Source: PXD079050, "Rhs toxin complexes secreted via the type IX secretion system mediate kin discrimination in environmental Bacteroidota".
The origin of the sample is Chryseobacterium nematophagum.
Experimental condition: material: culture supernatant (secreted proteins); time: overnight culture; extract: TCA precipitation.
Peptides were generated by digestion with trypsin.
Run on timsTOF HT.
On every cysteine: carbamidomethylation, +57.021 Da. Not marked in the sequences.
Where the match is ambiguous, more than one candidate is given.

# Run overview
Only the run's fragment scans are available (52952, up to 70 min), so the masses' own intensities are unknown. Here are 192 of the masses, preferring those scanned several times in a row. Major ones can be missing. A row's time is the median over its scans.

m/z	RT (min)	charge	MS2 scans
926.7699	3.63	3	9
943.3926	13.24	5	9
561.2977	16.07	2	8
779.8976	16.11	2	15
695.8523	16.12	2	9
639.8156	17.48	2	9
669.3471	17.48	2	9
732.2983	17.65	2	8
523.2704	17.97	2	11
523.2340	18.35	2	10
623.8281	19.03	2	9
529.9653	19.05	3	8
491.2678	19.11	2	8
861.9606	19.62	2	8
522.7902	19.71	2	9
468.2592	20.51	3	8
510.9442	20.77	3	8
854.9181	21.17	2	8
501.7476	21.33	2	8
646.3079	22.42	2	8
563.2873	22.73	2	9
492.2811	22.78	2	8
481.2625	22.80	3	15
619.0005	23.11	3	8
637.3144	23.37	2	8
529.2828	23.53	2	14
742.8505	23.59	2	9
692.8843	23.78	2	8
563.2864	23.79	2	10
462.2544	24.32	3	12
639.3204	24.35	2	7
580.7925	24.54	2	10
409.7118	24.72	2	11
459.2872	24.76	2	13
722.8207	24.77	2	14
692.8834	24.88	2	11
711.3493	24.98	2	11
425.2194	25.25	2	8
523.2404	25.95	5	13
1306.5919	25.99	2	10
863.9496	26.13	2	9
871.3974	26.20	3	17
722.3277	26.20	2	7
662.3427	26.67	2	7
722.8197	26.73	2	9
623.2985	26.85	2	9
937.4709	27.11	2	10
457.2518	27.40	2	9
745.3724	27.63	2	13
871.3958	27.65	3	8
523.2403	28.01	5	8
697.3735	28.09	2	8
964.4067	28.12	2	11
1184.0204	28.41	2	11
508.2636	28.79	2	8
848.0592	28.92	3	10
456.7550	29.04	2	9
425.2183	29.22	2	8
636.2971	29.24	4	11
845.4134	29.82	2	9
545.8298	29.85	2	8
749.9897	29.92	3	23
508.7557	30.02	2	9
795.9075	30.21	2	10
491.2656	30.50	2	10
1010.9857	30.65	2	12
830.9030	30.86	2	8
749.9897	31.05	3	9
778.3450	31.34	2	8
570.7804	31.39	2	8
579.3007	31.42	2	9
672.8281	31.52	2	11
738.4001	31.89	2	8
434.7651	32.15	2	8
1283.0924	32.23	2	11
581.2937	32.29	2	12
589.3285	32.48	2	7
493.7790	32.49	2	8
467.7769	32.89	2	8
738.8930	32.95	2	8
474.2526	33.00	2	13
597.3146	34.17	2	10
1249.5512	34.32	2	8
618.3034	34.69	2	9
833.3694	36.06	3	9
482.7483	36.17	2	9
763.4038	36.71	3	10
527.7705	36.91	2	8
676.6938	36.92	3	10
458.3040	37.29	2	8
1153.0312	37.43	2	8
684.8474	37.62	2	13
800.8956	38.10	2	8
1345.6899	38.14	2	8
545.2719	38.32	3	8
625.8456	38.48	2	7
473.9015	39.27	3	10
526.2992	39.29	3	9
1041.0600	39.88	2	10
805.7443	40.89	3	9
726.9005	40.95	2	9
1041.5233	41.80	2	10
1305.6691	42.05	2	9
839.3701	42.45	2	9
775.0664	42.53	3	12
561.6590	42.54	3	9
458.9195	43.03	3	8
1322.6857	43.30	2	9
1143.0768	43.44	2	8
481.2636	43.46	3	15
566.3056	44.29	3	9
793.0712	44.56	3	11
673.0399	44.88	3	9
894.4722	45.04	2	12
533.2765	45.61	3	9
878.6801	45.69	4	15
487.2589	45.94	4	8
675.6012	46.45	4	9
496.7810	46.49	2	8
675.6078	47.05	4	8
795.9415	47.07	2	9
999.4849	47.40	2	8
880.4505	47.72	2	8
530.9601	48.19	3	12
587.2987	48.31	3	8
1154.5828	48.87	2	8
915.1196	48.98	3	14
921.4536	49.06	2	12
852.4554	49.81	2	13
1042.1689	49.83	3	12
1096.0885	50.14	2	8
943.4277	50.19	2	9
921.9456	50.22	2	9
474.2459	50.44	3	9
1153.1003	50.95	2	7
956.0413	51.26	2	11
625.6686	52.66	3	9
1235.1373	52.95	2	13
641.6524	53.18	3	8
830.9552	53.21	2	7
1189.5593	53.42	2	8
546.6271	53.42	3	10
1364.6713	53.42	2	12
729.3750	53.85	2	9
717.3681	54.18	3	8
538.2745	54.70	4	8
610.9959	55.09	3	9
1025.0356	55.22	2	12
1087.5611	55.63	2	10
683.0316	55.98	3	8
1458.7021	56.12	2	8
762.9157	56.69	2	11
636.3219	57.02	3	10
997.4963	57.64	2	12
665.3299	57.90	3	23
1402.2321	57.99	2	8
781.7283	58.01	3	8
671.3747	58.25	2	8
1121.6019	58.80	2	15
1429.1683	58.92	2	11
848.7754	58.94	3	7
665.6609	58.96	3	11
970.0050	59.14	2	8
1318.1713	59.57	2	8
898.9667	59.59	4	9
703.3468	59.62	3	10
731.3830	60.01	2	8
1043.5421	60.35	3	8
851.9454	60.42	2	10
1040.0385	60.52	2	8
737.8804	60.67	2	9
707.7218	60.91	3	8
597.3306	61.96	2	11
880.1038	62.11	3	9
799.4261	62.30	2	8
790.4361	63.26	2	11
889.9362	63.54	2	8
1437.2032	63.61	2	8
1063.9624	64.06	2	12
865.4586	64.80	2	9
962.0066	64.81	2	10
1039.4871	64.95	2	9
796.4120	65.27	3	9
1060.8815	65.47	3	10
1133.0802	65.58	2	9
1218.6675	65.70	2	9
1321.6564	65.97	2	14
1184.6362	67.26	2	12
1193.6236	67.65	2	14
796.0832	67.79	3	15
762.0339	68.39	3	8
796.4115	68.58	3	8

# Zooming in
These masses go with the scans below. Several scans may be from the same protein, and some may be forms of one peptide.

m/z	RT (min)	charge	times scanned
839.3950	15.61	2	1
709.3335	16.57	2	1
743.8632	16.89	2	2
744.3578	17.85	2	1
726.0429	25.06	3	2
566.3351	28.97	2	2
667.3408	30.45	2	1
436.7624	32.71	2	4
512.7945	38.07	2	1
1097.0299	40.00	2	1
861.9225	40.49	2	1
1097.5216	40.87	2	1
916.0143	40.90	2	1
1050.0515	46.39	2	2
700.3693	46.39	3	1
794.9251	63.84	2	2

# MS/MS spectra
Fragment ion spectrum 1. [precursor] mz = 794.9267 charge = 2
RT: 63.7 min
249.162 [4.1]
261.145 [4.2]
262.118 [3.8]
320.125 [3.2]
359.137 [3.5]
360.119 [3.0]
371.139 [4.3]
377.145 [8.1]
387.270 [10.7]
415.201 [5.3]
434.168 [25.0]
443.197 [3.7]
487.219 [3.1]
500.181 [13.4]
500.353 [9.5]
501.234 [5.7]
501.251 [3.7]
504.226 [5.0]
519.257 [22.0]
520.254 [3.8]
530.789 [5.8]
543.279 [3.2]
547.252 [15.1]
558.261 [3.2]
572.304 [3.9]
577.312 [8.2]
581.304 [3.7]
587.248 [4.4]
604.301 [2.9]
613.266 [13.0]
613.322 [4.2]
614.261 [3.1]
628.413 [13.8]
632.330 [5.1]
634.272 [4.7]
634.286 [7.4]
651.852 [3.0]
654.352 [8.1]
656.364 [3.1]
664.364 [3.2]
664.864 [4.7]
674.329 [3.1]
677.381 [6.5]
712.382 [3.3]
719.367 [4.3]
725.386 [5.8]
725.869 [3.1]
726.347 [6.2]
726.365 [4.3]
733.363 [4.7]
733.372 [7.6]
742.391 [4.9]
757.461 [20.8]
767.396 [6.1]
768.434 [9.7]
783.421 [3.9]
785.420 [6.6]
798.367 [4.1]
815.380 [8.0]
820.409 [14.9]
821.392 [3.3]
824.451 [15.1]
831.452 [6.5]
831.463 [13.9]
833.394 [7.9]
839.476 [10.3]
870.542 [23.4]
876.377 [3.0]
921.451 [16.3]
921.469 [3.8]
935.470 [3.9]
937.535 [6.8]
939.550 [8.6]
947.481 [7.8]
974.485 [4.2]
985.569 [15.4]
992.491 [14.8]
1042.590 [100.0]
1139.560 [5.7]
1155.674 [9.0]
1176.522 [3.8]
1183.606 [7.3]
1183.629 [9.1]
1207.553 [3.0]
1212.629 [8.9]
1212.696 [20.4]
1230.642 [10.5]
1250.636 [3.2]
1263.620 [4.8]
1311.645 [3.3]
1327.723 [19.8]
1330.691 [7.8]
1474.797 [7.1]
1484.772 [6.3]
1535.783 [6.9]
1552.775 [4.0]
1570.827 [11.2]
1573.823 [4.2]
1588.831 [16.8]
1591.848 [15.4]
Top candidate: NFDGIGDLEQLLVR
Probability correct: 99%
Protein: DUF2490 domain-containing protein (D1632_08875, A0A3M7LCB8)
Labelled peaks: b2 at 262.12, internal FDG at 320.13, b3-H2O at 359.14, b3-NH3 at 360.12, b3 at 377.15, y3 at 387.27, b4 at 434.17, y4 at 500.35, a5 at 519.26, b5 at 547.25, b6-NH3 at 587.25, y5 at 628.41, y12++ at 664.36, y12++ isotope at 664.86, y6 at 757.46, y7 at 870.54, y8 at 985.57, y9 at 1042.59, y10 at 1155.67, y11 at 1212.70, y12 at 1327.72, y13 at 1474.80, prec at 1588.83

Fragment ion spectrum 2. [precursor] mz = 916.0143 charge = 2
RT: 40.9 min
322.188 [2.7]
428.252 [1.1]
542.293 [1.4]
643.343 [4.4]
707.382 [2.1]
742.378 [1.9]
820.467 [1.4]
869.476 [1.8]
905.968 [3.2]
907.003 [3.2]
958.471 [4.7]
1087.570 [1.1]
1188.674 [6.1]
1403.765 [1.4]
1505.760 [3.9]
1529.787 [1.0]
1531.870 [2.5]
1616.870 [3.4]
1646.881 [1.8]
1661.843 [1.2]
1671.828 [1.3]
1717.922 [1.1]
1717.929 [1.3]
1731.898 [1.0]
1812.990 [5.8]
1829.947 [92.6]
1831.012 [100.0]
Top candidate: LADKNTPTGLIAYQLGR
Probability correct: 90%
Protein: HTH psq-type domain-containing protein (D1632_06825, A0A3M7LBI6)
Labelled peaks: b4 at 428.25, b5 at 542.29, b6 at 643.34, y6 at 707.38, y7 at 820.47, prec-H2O++ at 907.00, y11 at 1188.67, y13 at 1403.77, y14 at 1531.87, y15 at 1646.88, y16 at 1717.92, prec at 1831.01

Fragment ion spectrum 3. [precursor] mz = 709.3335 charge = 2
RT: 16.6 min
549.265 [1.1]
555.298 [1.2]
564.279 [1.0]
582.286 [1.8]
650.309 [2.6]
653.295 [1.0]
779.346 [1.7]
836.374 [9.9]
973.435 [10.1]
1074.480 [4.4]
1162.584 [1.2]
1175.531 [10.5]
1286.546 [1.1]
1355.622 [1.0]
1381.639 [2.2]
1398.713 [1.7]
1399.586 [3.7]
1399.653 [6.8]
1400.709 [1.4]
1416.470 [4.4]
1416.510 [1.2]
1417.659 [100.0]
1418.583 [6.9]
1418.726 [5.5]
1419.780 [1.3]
Top candidate: LETTHGQ[Deamidated]TGDTTR
Probability correct: 99%
Protein: Filaggrin-2 (FLG2, Q5D862, Homo sapiens), a common contaminant
Labelled peaks: y5 at 549.27, b5-H2O at 564.28, b5 at 582.29, y6 at 650.31, y7 at 779.35, y8 at 836.37, y9 at 973.44, y10 at 1074.48, y11 at 1175.53, y12-H2O at 1286.55, prec at 1417.66

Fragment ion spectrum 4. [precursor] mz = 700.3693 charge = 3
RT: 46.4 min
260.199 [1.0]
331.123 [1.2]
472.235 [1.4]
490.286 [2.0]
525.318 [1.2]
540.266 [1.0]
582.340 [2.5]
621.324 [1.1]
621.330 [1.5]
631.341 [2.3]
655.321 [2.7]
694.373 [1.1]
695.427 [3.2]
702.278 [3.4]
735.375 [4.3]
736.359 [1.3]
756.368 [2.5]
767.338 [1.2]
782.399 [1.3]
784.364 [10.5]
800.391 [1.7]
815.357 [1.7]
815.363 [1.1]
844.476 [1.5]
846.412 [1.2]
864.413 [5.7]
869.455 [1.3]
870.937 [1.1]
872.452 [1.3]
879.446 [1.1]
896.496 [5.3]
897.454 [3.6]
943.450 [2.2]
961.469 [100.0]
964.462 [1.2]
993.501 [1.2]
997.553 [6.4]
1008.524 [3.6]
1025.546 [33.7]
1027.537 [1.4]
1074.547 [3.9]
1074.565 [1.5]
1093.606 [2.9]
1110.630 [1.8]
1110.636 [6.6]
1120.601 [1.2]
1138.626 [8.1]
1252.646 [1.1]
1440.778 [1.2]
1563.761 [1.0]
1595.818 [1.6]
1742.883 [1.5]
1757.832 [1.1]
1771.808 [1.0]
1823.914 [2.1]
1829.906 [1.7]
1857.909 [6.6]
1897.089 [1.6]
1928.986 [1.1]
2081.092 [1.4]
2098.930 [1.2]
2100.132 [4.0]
Top candidate: IKPWGISNELPENMTEIK
Probability correct: 99%
Protein: SH3 domain-containing protein (D1632_07720, A0A3M7LBS1)
Labelled peaks: y2 at 260.20, internal SNE at 331.12, y8-H2O++ at 472.24, y4 at 490.29, b4 at 525.32, b5 at 582.34, y5 at 621.33, internal PWGISN at 655.32, prec-H2O+++ at 694.37, b6 at 695.43, internal PENMTE at 702.28, y6 at 735.38, y7-H2O at 846.41, y7 at 864.41, b8 at 896.50, y8-H2O at 943.45, y8 at 961.47, y17++ at 993.50, a9 at 997.55, b9-NH3 at 1008.52, b9 at 1025.55, y9 at 1074.55, a10 at 1110.63, b10-H2O at 1120.60, b10 at 1138.63, y16 at 1857.91

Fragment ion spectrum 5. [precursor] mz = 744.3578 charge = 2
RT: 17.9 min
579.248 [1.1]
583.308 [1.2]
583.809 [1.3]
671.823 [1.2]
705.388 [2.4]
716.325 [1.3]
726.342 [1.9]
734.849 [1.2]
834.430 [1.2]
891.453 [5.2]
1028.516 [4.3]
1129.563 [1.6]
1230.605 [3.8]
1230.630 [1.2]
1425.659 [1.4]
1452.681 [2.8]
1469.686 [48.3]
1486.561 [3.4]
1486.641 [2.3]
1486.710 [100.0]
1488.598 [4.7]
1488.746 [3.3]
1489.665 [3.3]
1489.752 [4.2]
Top candidate: QETTHGQ[Deamidated]TINTTR
Probability correct: 90%
Protein: Filaggrin-2 (FLG2, Q5D862, Homo sapiens), a common contaminant
Labelled peaks: b5-H2O at 579.25, y12-NH3++ at 671.82, y6 at 705.39, y7 at 834.43, y8 at 891.45, y9 at 1028.52, y10 at 1129.56, y11 at 1230.61

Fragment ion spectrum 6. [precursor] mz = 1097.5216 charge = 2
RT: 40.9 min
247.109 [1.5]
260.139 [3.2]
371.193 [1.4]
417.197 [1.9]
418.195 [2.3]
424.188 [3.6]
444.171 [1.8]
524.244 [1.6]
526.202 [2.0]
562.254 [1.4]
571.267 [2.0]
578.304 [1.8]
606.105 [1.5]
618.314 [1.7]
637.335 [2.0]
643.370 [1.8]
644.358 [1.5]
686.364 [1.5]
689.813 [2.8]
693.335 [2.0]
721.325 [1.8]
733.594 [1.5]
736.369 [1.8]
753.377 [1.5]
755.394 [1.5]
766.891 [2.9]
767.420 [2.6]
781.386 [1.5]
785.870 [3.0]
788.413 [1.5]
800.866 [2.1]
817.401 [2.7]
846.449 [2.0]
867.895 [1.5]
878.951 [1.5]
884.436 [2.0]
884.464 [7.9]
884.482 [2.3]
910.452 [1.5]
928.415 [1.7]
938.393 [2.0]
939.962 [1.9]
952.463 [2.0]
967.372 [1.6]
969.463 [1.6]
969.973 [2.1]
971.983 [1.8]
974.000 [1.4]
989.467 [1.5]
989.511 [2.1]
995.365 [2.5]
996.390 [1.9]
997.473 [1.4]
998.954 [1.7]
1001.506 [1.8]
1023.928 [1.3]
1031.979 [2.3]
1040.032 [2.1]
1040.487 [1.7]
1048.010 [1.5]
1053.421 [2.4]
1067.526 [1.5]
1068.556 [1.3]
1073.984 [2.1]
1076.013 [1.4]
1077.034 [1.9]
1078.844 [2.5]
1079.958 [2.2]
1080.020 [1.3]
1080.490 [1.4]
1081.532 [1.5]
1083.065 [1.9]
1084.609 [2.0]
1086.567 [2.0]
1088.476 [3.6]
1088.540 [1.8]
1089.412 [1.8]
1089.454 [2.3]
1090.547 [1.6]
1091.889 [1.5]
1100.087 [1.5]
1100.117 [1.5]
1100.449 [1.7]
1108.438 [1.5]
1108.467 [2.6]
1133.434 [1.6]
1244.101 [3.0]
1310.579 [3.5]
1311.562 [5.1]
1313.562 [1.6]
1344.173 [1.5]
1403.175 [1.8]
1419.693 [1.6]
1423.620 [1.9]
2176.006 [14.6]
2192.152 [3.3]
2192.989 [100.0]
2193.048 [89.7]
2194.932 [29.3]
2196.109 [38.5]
Top candidate: TVDTSGPIITTLDCSNTAN[Deamidated]GR
Probability correct: 15%
Not ruled out: TVDTSGPIITTLDCSNTANGR[Deamidated] - 5%; TVDTSGPIITTLDCSN[Deamidated]TANGR - 5%
Positional isomers that this scan does not fully resolve.
Protein: Uncharacterized protein (D1632_01870, A0A3M7LDF6), if the peptide is right
Labelled peaks (first sequence): b4 at 417.20, b8-H2O at 753.38, y15++ at 817.40, b9 at 884.46, y18++ at 939.96, y19++ at 997.47, b11-H2O at 1068.56, b11 at 1086.57, y10 at 1108.47, y12 at 1310.58, y13 at 1423.62

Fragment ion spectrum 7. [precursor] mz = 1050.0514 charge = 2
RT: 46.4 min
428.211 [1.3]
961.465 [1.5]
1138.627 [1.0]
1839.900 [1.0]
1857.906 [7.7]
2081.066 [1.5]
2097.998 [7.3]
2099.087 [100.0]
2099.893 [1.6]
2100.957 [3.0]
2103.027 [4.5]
The same neutral mass as scan 4, in a different charge state and at about the same time. Shared peaks include scan 4's b10, y8 and y16.
Top candidate: IKPWGISNELPENMTEIK
Probability correct: 60%
Protein: SH3 domain-containing protein (D1632_07720, A0A3M7LBS1), if the peptide is right
Labelled peaks: y8 at 961.47, b10 at 1138.63, b16 at 1839.90, y16 at 1857.91, prec at 2099.09

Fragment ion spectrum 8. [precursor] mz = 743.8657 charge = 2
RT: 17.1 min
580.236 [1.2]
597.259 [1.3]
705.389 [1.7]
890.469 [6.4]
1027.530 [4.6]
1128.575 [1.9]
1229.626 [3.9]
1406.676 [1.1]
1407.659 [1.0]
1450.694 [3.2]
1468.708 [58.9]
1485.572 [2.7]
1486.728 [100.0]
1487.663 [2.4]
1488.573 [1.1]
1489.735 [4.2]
Against scan 5, this peptide measures about 0.98 Da lighter. Recurring here: scan 5's y6. Shifted by that mass: scan 5's y8 to 890.47, y9 to 1027.53, y10 to 1128.58, y11 to 1229.63.
Top candidate: QETTHGQTINTTR
Probability correct: 90%
Protein: Filaggrin-2 (FLG2, Q5D862, Homo sapiens), a common contaminant
Labelled peaks: b5-NH3 at 580.24, b5 at 597.26, y6 at 705.39, y8 at 890.47, y9 at 1027.53, y10 at 1128.58, y11 at 1229.63, prec at 1486.73

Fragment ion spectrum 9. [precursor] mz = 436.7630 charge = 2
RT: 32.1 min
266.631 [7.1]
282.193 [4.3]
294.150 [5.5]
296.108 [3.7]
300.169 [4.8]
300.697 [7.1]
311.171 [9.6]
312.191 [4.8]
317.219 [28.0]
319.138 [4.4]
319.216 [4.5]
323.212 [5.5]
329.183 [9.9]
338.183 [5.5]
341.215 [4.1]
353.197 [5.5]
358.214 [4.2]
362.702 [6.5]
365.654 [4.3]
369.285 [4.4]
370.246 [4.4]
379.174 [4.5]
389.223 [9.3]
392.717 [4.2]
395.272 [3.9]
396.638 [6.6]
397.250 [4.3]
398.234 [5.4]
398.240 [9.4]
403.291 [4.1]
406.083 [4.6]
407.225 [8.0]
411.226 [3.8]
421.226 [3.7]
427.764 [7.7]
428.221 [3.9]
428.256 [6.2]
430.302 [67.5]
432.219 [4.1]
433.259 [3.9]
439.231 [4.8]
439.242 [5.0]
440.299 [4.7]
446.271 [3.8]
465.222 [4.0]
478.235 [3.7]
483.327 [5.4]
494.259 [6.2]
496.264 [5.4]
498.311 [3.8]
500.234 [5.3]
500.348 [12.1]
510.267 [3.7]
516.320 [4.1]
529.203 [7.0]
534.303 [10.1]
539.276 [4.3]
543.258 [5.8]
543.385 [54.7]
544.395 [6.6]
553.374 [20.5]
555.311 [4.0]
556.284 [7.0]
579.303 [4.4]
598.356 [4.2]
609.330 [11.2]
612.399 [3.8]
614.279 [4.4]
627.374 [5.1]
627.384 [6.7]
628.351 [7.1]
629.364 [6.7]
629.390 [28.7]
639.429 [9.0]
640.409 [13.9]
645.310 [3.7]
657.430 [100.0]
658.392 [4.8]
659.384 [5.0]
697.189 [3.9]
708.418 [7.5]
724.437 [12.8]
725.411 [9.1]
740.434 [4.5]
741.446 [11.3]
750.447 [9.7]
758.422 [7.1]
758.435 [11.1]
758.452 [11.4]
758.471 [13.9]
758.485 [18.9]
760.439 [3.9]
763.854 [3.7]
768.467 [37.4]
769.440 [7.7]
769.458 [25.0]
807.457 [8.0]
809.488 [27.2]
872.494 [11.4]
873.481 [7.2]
Top candidate: NTNIIGLK
Probability correct: 98%
Protein: DNA starvation/stationary phase protection protein (D1631_01490, A0A3M7TES5)
Labelled peaks: internal TNI-H2O at 311.17, y3 at 317.22, internal TNI at 329.18, internal NIIG at 398.24, prec-H2O++ at 427.76, prec-NH3++ at 428.26, y4 at 430.30, b5-NH3 at 539.28, y5 at 543.39, y6-NH3 at 640.41, y6 at 657.43, y7-NH3 at 741.45, y7 at 758.47

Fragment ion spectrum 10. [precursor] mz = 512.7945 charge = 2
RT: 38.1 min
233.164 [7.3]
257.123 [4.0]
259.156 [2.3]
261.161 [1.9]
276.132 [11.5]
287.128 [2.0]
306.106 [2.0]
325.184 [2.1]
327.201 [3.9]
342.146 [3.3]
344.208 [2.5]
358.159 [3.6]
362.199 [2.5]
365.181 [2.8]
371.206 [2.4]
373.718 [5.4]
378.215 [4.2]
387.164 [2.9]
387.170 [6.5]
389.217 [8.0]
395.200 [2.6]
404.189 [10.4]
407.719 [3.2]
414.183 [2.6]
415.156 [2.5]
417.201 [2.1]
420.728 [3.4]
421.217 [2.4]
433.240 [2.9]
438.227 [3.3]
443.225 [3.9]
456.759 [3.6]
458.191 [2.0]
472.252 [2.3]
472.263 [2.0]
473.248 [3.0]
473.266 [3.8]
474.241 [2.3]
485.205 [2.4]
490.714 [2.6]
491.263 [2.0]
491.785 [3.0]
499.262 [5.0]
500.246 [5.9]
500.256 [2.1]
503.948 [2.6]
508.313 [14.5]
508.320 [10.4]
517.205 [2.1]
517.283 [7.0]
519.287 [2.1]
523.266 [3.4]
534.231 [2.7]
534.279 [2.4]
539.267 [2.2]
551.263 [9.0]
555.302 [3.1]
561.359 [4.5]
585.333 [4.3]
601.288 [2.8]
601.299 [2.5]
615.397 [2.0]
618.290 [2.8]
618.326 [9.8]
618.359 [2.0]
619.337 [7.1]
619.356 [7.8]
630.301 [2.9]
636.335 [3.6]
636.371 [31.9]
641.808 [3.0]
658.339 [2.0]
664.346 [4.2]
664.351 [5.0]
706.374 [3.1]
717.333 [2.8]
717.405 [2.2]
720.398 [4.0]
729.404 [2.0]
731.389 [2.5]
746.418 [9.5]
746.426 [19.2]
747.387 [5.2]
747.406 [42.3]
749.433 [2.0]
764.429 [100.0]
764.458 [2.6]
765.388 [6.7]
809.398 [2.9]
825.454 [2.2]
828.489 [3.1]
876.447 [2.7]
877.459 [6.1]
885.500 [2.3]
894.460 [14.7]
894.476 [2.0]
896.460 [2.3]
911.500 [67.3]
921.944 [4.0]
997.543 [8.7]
Top candidate: IFQQFITK
Probability correct: 99%
Protein: DUF2490 domain-containing protein (D1632_08875, A0A3M7LCB8)
Labelled peaks: a2 at 233.16, internal QQ at 257.12, b2 at 261.16, internal FQ at 276.13, b3-H2O at 371.21, y6-H2O++ at 373.72, b3 at 389.22, b4-H2O at 499.26, b4-NH3 at 500.25, y4 at 508.31, internal FQQF at 551.26, y5-H2O at 618.36, y5 at 636.37, b5 at 664.35, y6-H2O at 746.42, y6-NH3 at 747.41, y6 at 764.43, y7-NH3 at 894.48, y7 at 911.50

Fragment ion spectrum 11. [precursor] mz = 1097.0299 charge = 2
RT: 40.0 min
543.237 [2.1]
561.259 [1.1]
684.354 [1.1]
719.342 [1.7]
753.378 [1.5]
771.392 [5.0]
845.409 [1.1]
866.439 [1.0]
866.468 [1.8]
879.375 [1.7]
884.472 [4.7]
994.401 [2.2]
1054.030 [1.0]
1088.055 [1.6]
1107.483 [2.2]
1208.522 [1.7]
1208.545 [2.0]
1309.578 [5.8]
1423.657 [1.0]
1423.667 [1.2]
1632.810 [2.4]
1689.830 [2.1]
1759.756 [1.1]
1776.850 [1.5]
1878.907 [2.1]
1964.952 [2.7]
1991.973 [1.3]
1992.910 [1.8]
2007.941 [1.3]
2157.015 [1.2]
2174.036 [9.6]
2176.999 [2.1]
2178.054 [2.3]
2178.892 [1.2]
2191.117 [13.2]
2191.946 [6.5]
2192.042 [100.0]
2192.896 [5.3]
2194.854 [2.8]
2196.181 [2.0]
Top candidate: TVDTSGPIITTLDCSNTANGR
Probability correct: 99%
Protein: Uncharacterized protein (D1632_01870, A0A3M7LDF6)
Labelled peaks: b6-H2O at 543.24, b6 at 561.26, y7 at 719.34, b8-H2O at 753.38, b8 at 771.39, y16++ at 845.41, b9-H2O at 866.47, y8 at 879.38, b9 at 884.47, y9 at 994.40, y10 at 1107.48, y11 at 1208.52, y12 at 1309.58, y15 at 1632.81, y16 at 1689.83, b17 at 1776.85, y19 at 1992.91

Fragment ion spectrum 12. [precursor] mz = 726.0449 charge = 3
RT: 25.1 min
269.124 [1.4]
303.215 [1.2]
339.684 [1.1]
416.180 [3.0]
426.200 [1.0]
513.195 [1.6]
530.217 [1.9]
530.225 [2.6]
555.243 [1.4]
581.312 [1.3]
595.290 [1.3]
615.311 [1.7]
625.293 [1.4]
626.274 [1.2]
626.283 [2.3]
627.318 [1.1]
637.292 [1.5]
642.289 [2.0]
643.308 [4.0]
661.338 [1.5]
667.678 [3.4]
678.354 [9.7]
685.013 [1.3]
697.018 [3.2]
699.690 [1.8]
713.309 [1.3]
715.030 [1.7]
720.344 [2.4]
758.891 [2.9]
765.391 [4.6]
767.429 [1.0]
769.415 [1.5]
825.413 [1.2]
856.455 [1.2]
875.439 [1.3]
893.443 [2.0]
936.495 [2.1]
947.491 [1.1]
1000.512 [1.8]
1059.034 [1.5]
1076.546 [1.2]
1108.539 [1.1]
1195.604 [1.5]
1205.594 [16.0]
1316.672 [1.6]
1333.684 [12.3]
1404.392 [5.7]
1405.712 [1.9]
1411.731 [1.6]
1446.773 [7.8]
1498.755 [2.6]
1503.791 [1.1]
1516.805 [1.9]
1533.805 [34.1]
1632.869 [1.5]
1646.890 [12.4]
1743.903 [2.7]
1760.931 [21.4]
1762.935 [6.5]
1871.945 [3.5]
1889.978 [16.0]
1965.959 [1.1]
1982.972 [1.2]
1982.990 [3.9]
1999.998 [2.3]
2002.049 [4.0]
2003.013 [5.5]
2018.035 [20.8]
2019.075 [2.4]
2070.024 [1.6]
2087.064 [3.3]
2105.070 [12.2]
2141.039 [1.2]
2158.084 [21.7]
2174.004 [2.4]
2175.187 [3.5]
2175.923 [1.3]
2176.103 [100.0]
Top candidate: ASQENISLKPTNQSPYDRK
Probability correct: 99%
Protein: HTH psq-type domain-containing protein (D1632_06825, A0A3M7LBI6)
Labelled peaks: b3-H2O at 269.12, y2 at 303.22, y5++ at 339.68, b4 at 416.18, b5-NH3 at 513.20, b5 at 530.22, y4 at 581.31, a6 at 615.31, b6-H2O at 625.29, b6-NH3 at 626.27, b6 at 643.31, y5-NH3 at 661.34, y5 at 678.35, b7-NH3 at 713.31, y13-NH3++ at 758.89, y6 at 765.39, b8-H2O at 825.41, y7-H2O at 875.44, y7 at 893.44, y17-H2O++ at 1000.51, y9 at 1108.54, y10 at 1205.59, y11-NH3 at 1316.67, y11 at 1333.68, b13 at 1411.73, y12 at 1446.77, b14 at 1498.76, y13 at 1533.81, y14 at 1646.89, y15-NH3 at 1743.90, y15 at 1760.93, y16 at 1889.98, y17 at 2018.04, y18-H2O at 2087.06, y18 at 2105.07, prec at 2176.10

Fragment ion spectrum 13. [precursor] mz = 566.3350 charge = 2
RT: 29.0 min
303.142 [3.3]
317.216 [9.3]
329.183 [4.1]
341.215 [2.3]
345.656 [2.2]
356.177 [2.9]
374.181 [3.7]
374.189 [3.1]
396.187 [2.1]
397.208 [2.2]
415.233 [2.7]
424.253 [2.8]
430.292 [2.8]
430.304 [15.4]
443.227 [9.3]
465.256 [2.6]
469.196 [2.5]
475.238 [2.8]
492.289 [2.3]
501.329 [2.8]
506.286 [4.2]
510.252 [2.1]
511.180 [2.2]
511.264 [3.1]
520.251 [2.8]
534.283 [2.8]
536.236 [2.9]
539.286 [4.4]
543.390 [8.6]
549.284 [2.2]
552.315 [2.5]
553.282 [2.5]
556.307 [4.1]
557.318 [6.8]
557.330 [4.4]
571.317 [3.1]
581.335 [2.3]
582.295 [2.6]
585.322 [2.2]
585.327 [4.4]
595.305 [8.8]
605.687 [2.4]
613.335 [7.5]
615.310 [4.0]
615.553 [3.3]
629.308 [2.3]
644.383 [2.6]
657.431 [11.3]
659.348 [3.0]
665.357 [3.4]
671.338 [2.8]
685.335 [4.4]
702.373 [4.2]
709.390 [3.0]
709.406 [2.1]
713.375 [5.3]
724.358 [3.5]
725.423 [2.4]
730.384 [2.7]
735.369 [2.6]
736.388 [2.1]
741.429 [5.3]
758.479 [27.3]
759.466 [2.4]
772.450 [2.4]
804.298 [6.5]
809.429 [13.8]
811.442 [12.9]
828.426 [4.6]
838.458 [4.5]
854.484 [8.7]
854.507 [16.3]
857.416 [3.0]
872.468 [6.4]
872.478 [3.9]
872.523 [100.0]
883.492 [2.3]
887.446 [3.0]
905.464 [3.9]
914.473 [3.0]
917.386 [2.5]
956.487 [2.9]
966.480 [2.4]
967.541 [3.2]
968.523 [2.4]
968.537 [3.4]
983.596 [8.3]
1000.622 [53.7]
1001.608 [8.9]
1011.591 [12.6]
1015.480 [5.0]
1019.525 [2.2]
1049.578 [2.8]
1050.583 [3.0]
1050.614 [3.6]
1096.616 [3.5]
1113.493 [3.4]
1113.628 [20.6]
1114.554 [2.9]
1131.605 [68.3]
Compared with scan 9, the neutral mass is about 259.14 Da heavier. Recurring here: that scan's y3, y4, y5, y6 and y7.
Top candidate: MKNTNIIGLK
Probability correct: 99%
Protein: DNA starvation/stationary phase protection protein (D1631_01490, A0A3M7TES5)
Labelled peaks: y3 at 317.22, internal TNI at 329.18, b3-H2O at 356.18, b3 at 374.19, y4 at 430.30, internal NTNI at 443.23, b4 at 475.24, y5 at 543.39, prec-H2O++ at 557.33, y6 at 657.43, b6-NH3 at 685.34, b6 at 702.37, y7 at 758.48, y8-H2O at 854.51, b8 at 872.47, y8 at 872.52, b9-H2O at 967.54, b9-NH3 at 968.52, b9-H2O isotope at 968.54, y9-NH3 at 983.60, y9 at 1000.62

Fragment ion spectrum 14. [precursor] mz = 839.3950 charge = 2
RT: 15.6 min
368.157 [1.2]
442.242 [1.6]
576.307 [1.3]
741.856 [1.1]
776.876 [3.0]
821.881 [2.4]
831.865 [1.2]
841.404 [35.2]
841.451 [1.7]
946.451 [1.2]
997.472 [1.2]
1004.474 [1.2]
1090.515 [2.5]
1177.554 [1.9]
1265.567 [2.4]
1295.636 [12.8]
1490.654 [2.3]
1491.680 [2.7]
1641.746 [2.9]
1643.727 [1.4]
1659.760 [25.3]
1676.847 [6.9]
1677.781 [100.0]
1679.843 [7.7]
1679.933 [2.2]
Top candidate: QGNLSSSGNQEGSQ[Deamidated]KR
Probability correct: 50%
Protein: Filaggrin-2 (FLG2, Q5D862, Homo sapiens), a common contaminant, if the peptide is right
Labelled peaks: y5 at 576.31, y9 at 1004.47, y12 at 1265.57, prec at 1677.78

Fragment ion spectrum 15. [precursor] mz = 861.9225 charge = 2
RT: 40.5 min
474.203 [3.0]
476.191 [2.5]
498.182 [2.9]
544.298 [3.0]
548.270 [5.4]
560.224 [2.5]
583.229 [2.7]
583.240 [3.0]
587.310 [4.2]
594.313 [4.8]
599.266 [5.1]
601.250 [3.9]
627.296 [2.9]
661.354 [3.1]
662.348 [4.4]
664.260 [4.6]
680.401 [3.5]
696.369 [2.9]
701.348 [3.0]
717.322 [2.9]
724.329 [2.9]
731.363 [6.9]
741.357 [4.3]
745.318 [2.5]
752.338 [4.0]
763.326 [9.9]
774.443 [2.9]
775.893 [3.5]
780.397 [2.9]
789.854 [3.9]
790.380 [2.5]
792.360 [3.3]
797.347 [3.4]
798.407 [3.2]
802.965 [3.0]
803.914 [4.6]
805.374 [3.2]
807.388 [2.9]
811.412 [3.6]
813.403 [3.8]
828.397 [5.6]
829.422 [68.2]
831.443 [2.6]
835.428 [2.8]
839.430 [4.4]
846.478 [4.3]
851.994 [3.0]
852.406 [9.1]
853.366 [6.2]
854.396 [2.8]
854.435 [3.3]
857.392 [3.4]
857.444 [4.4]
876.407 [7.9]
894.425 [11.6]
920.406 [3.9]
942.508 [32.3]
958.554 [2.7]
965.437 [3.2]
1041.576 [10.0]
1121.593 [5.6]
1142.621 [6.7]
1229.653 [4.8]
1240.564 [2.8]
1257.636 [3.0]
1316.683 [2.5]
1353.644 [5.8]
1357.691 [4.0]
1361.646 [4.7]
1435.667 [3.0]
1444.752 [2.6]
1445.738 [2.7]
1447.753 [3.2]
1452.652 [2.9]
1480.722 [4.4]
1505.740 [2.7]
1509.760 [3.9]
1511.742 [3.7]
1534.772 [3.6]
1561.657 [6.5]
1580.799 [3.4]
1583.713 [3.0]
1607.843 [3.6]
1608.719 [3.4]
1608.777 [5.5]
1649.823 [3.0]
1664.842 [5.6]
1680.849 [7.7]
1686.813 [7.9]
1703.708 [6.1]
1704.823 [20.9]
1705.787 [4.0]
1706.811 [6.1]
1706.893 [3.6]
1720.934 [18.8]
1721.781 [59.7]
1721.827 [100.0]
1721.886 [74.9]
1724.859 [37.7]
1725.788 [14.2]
Top candidate: YDAGSSTVLPGSWGPTK
Probability correct: 99%
Protein: Uncharacterized protein (D1632_01870, A0A3M7LDF6)
Labelled peaks: b7-H2O at 664.26, b8-H2O at 763.33, y16++ at 780.40, y8-H2O at 811.41, y8 at 829.42, b9-H2O at 876.41, b9 at 894.43, y9 at 942.51, y10 at 1041.58, y11 at 1142.62, y12 at 1229.65, y13 at 1316.68, y15 at 1444.75

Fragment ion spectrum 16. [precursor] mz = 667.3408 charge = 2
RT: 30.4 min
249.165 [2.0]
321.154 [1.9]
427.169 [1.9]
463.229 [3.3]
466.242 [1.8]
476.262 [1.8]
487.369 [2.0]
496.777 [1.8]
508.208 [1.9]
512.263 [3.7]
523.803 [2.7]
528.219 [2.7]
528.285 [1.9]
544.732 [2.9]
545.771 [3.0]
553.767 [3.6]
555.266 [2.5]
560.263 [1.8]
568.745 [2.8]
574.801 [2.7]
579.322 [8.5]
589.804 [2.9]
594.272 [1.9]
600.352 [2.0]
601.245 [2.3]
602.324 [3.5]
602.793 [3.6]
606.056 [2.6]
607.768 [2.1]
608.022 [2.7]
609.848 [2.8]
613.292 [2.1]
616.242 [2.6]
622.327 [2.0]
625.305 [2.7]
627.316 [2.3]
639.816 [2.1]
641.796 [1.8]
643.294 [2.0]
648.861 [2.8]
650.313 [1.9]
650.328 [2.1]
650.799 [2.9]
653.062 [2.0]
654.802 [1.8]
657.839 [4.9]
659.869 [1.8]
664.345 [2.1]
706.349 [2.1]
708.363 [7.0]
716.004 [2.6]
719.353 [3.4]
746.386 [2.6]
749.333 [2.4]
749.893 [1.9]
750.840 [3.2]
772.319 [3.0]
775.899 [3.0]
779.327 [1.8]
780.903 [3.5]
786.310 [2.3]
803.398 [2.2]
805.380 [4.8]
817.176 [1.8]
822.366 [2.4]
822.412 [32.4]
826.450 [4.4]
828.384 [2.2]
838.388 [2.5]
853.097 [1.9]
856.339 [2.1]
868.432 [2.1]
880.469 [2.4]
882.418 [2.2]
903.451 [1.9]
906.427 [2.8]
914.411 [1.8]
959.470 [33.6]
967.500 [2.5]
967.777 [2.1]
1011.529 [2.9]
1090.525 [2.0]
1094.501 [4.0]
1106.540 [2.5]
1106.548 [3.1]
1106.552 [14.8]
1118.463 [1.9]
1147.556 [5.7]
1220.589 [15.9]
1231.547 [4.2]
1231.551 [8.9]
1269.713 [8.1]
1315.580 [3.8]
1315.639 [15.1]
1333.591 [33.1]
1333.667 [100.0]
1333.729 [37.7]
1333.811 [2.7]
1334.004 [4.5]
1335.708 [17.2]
Top candidate: LNFHNEIQYR
Probability correct: 99%
Protein: DUF2490 domain-containing protein (D1632_08875, A0A3M7LCB8)
Labelled peaks: y2-NH3 at 321.15, y3 at 466.24, b4 at 512.26, internal FHNE at 528.22, y8++ at 553.77, y4 at 579.32, y5 at 708.36, y6-NH3 at 805.38, y6 at 822.41, b7 at 868.43, y7 at 959.47, y8 at 1106.54, y9 at 1220.59, prec at 1333.67

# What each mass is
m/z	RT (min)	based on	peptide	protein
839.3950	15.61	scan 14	QGNLSSSGNQEGSQ[Deamidated]KR (only a guess)	FLG2 of Homo sapiens, a contaminant, if the peptide is right
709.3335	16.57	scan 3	LETTHGQ[Deamidated]TGDTTR	FLG2 of Homo sapiens, a contaminant
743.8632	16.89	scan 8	QETTHGQTINTTR	FLG2 of Homo sapiens, a contaminant
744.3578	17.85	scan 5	QETTHGQ[Deamidated]TINTTR	FLG2 of Homo sapiens, a contaminant
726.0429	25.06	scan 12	ASQENISLKPTNQSPYDRK	HTH psq-type domain-containing protein (A0A3M7LBI6)
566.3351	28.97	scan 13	MKNTNIIGLK	DNA starvation/stationary phase protection protein (A0A3M7TES5)
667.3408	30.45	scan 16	LNFHNEIQYR	DUF2490 domain-containing protein (A0A3M7LCB8)
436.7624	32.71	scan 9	NTNIIGLK	DNA starvation/stationary phase protection protein (A0A3M7TES5)
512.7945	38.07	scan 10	IFQQFITK	DUF2490 domain-containing protein (A0A3M7LCB8)
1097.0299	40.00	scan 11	TVDTSGPIITTLDCSNTANGR	Uncharacterized protein (A0A3M7LDF6)
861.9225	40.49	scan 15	YDAGSSTVLPGSWGPTK	Uncharacterized protein (A0A3M7LDF6)
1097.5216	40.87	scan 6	TVDTSGPIITTLDCSNTAN[Deamidated]GR (only a guess)	Uncharacterized protein (A0A3M7LDF6), if the peptide is right
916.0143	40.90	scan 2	LADKNTPTGLIAYQLGR	HTH psq-type domain-containing protein (A0A3M7LBI6)
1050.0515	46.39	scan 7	IKPWGISNELPENMTEIK (uncertain)	SH3 domain-containing protein (A0A3M7LBS1), if the peptide is right
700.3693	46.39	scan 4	IKPWGISNELPENMTEIK	SH3 domain-containing protein (A0A3M7LBS1)
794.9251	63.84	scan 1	NFDGIGDLEQLLVR	DUF2490 domain-containing protein (A0A3M7LCB8)

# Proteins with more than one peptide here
- Scans 1, 10 and 16: 3 peptides of DUF2490 domain-containing protein (D1632_08875, A0A3M7LCB8). These scans cover residues 42-65 and 104-111 of its 224 residues.
- Scans 2 and 12: 2 peptides of HTH psq-type domain-containing protein (D1632_06825, A0A3M7LBI6). These scans cover residues 23-39 and 48-66 of its 76 residues.
- Scans 3, 5 and 8: 2 peptides of Filaggrin-2 (FLG2, Q5D862, Homo sapiens), a common contaminant. These scans cover residues 1236-1248 and 2294-2306 of its 2391 residues. Scan 14 may belong here too.
- Scans 9 and 13: 2 peptides of DNA starvation/stationary phase protection protein (D1631_01490, A0A3M7TES5). These scans cover residues 1-10 of its 158 residues.
- Scans 11 and 15: 2 peptides of Uncharacterized protein (D1632_01870, A0A3M7LDF6). These scans cover residues 232-252 and 392-408 of its 527 residues. Scan 6 may belong here too.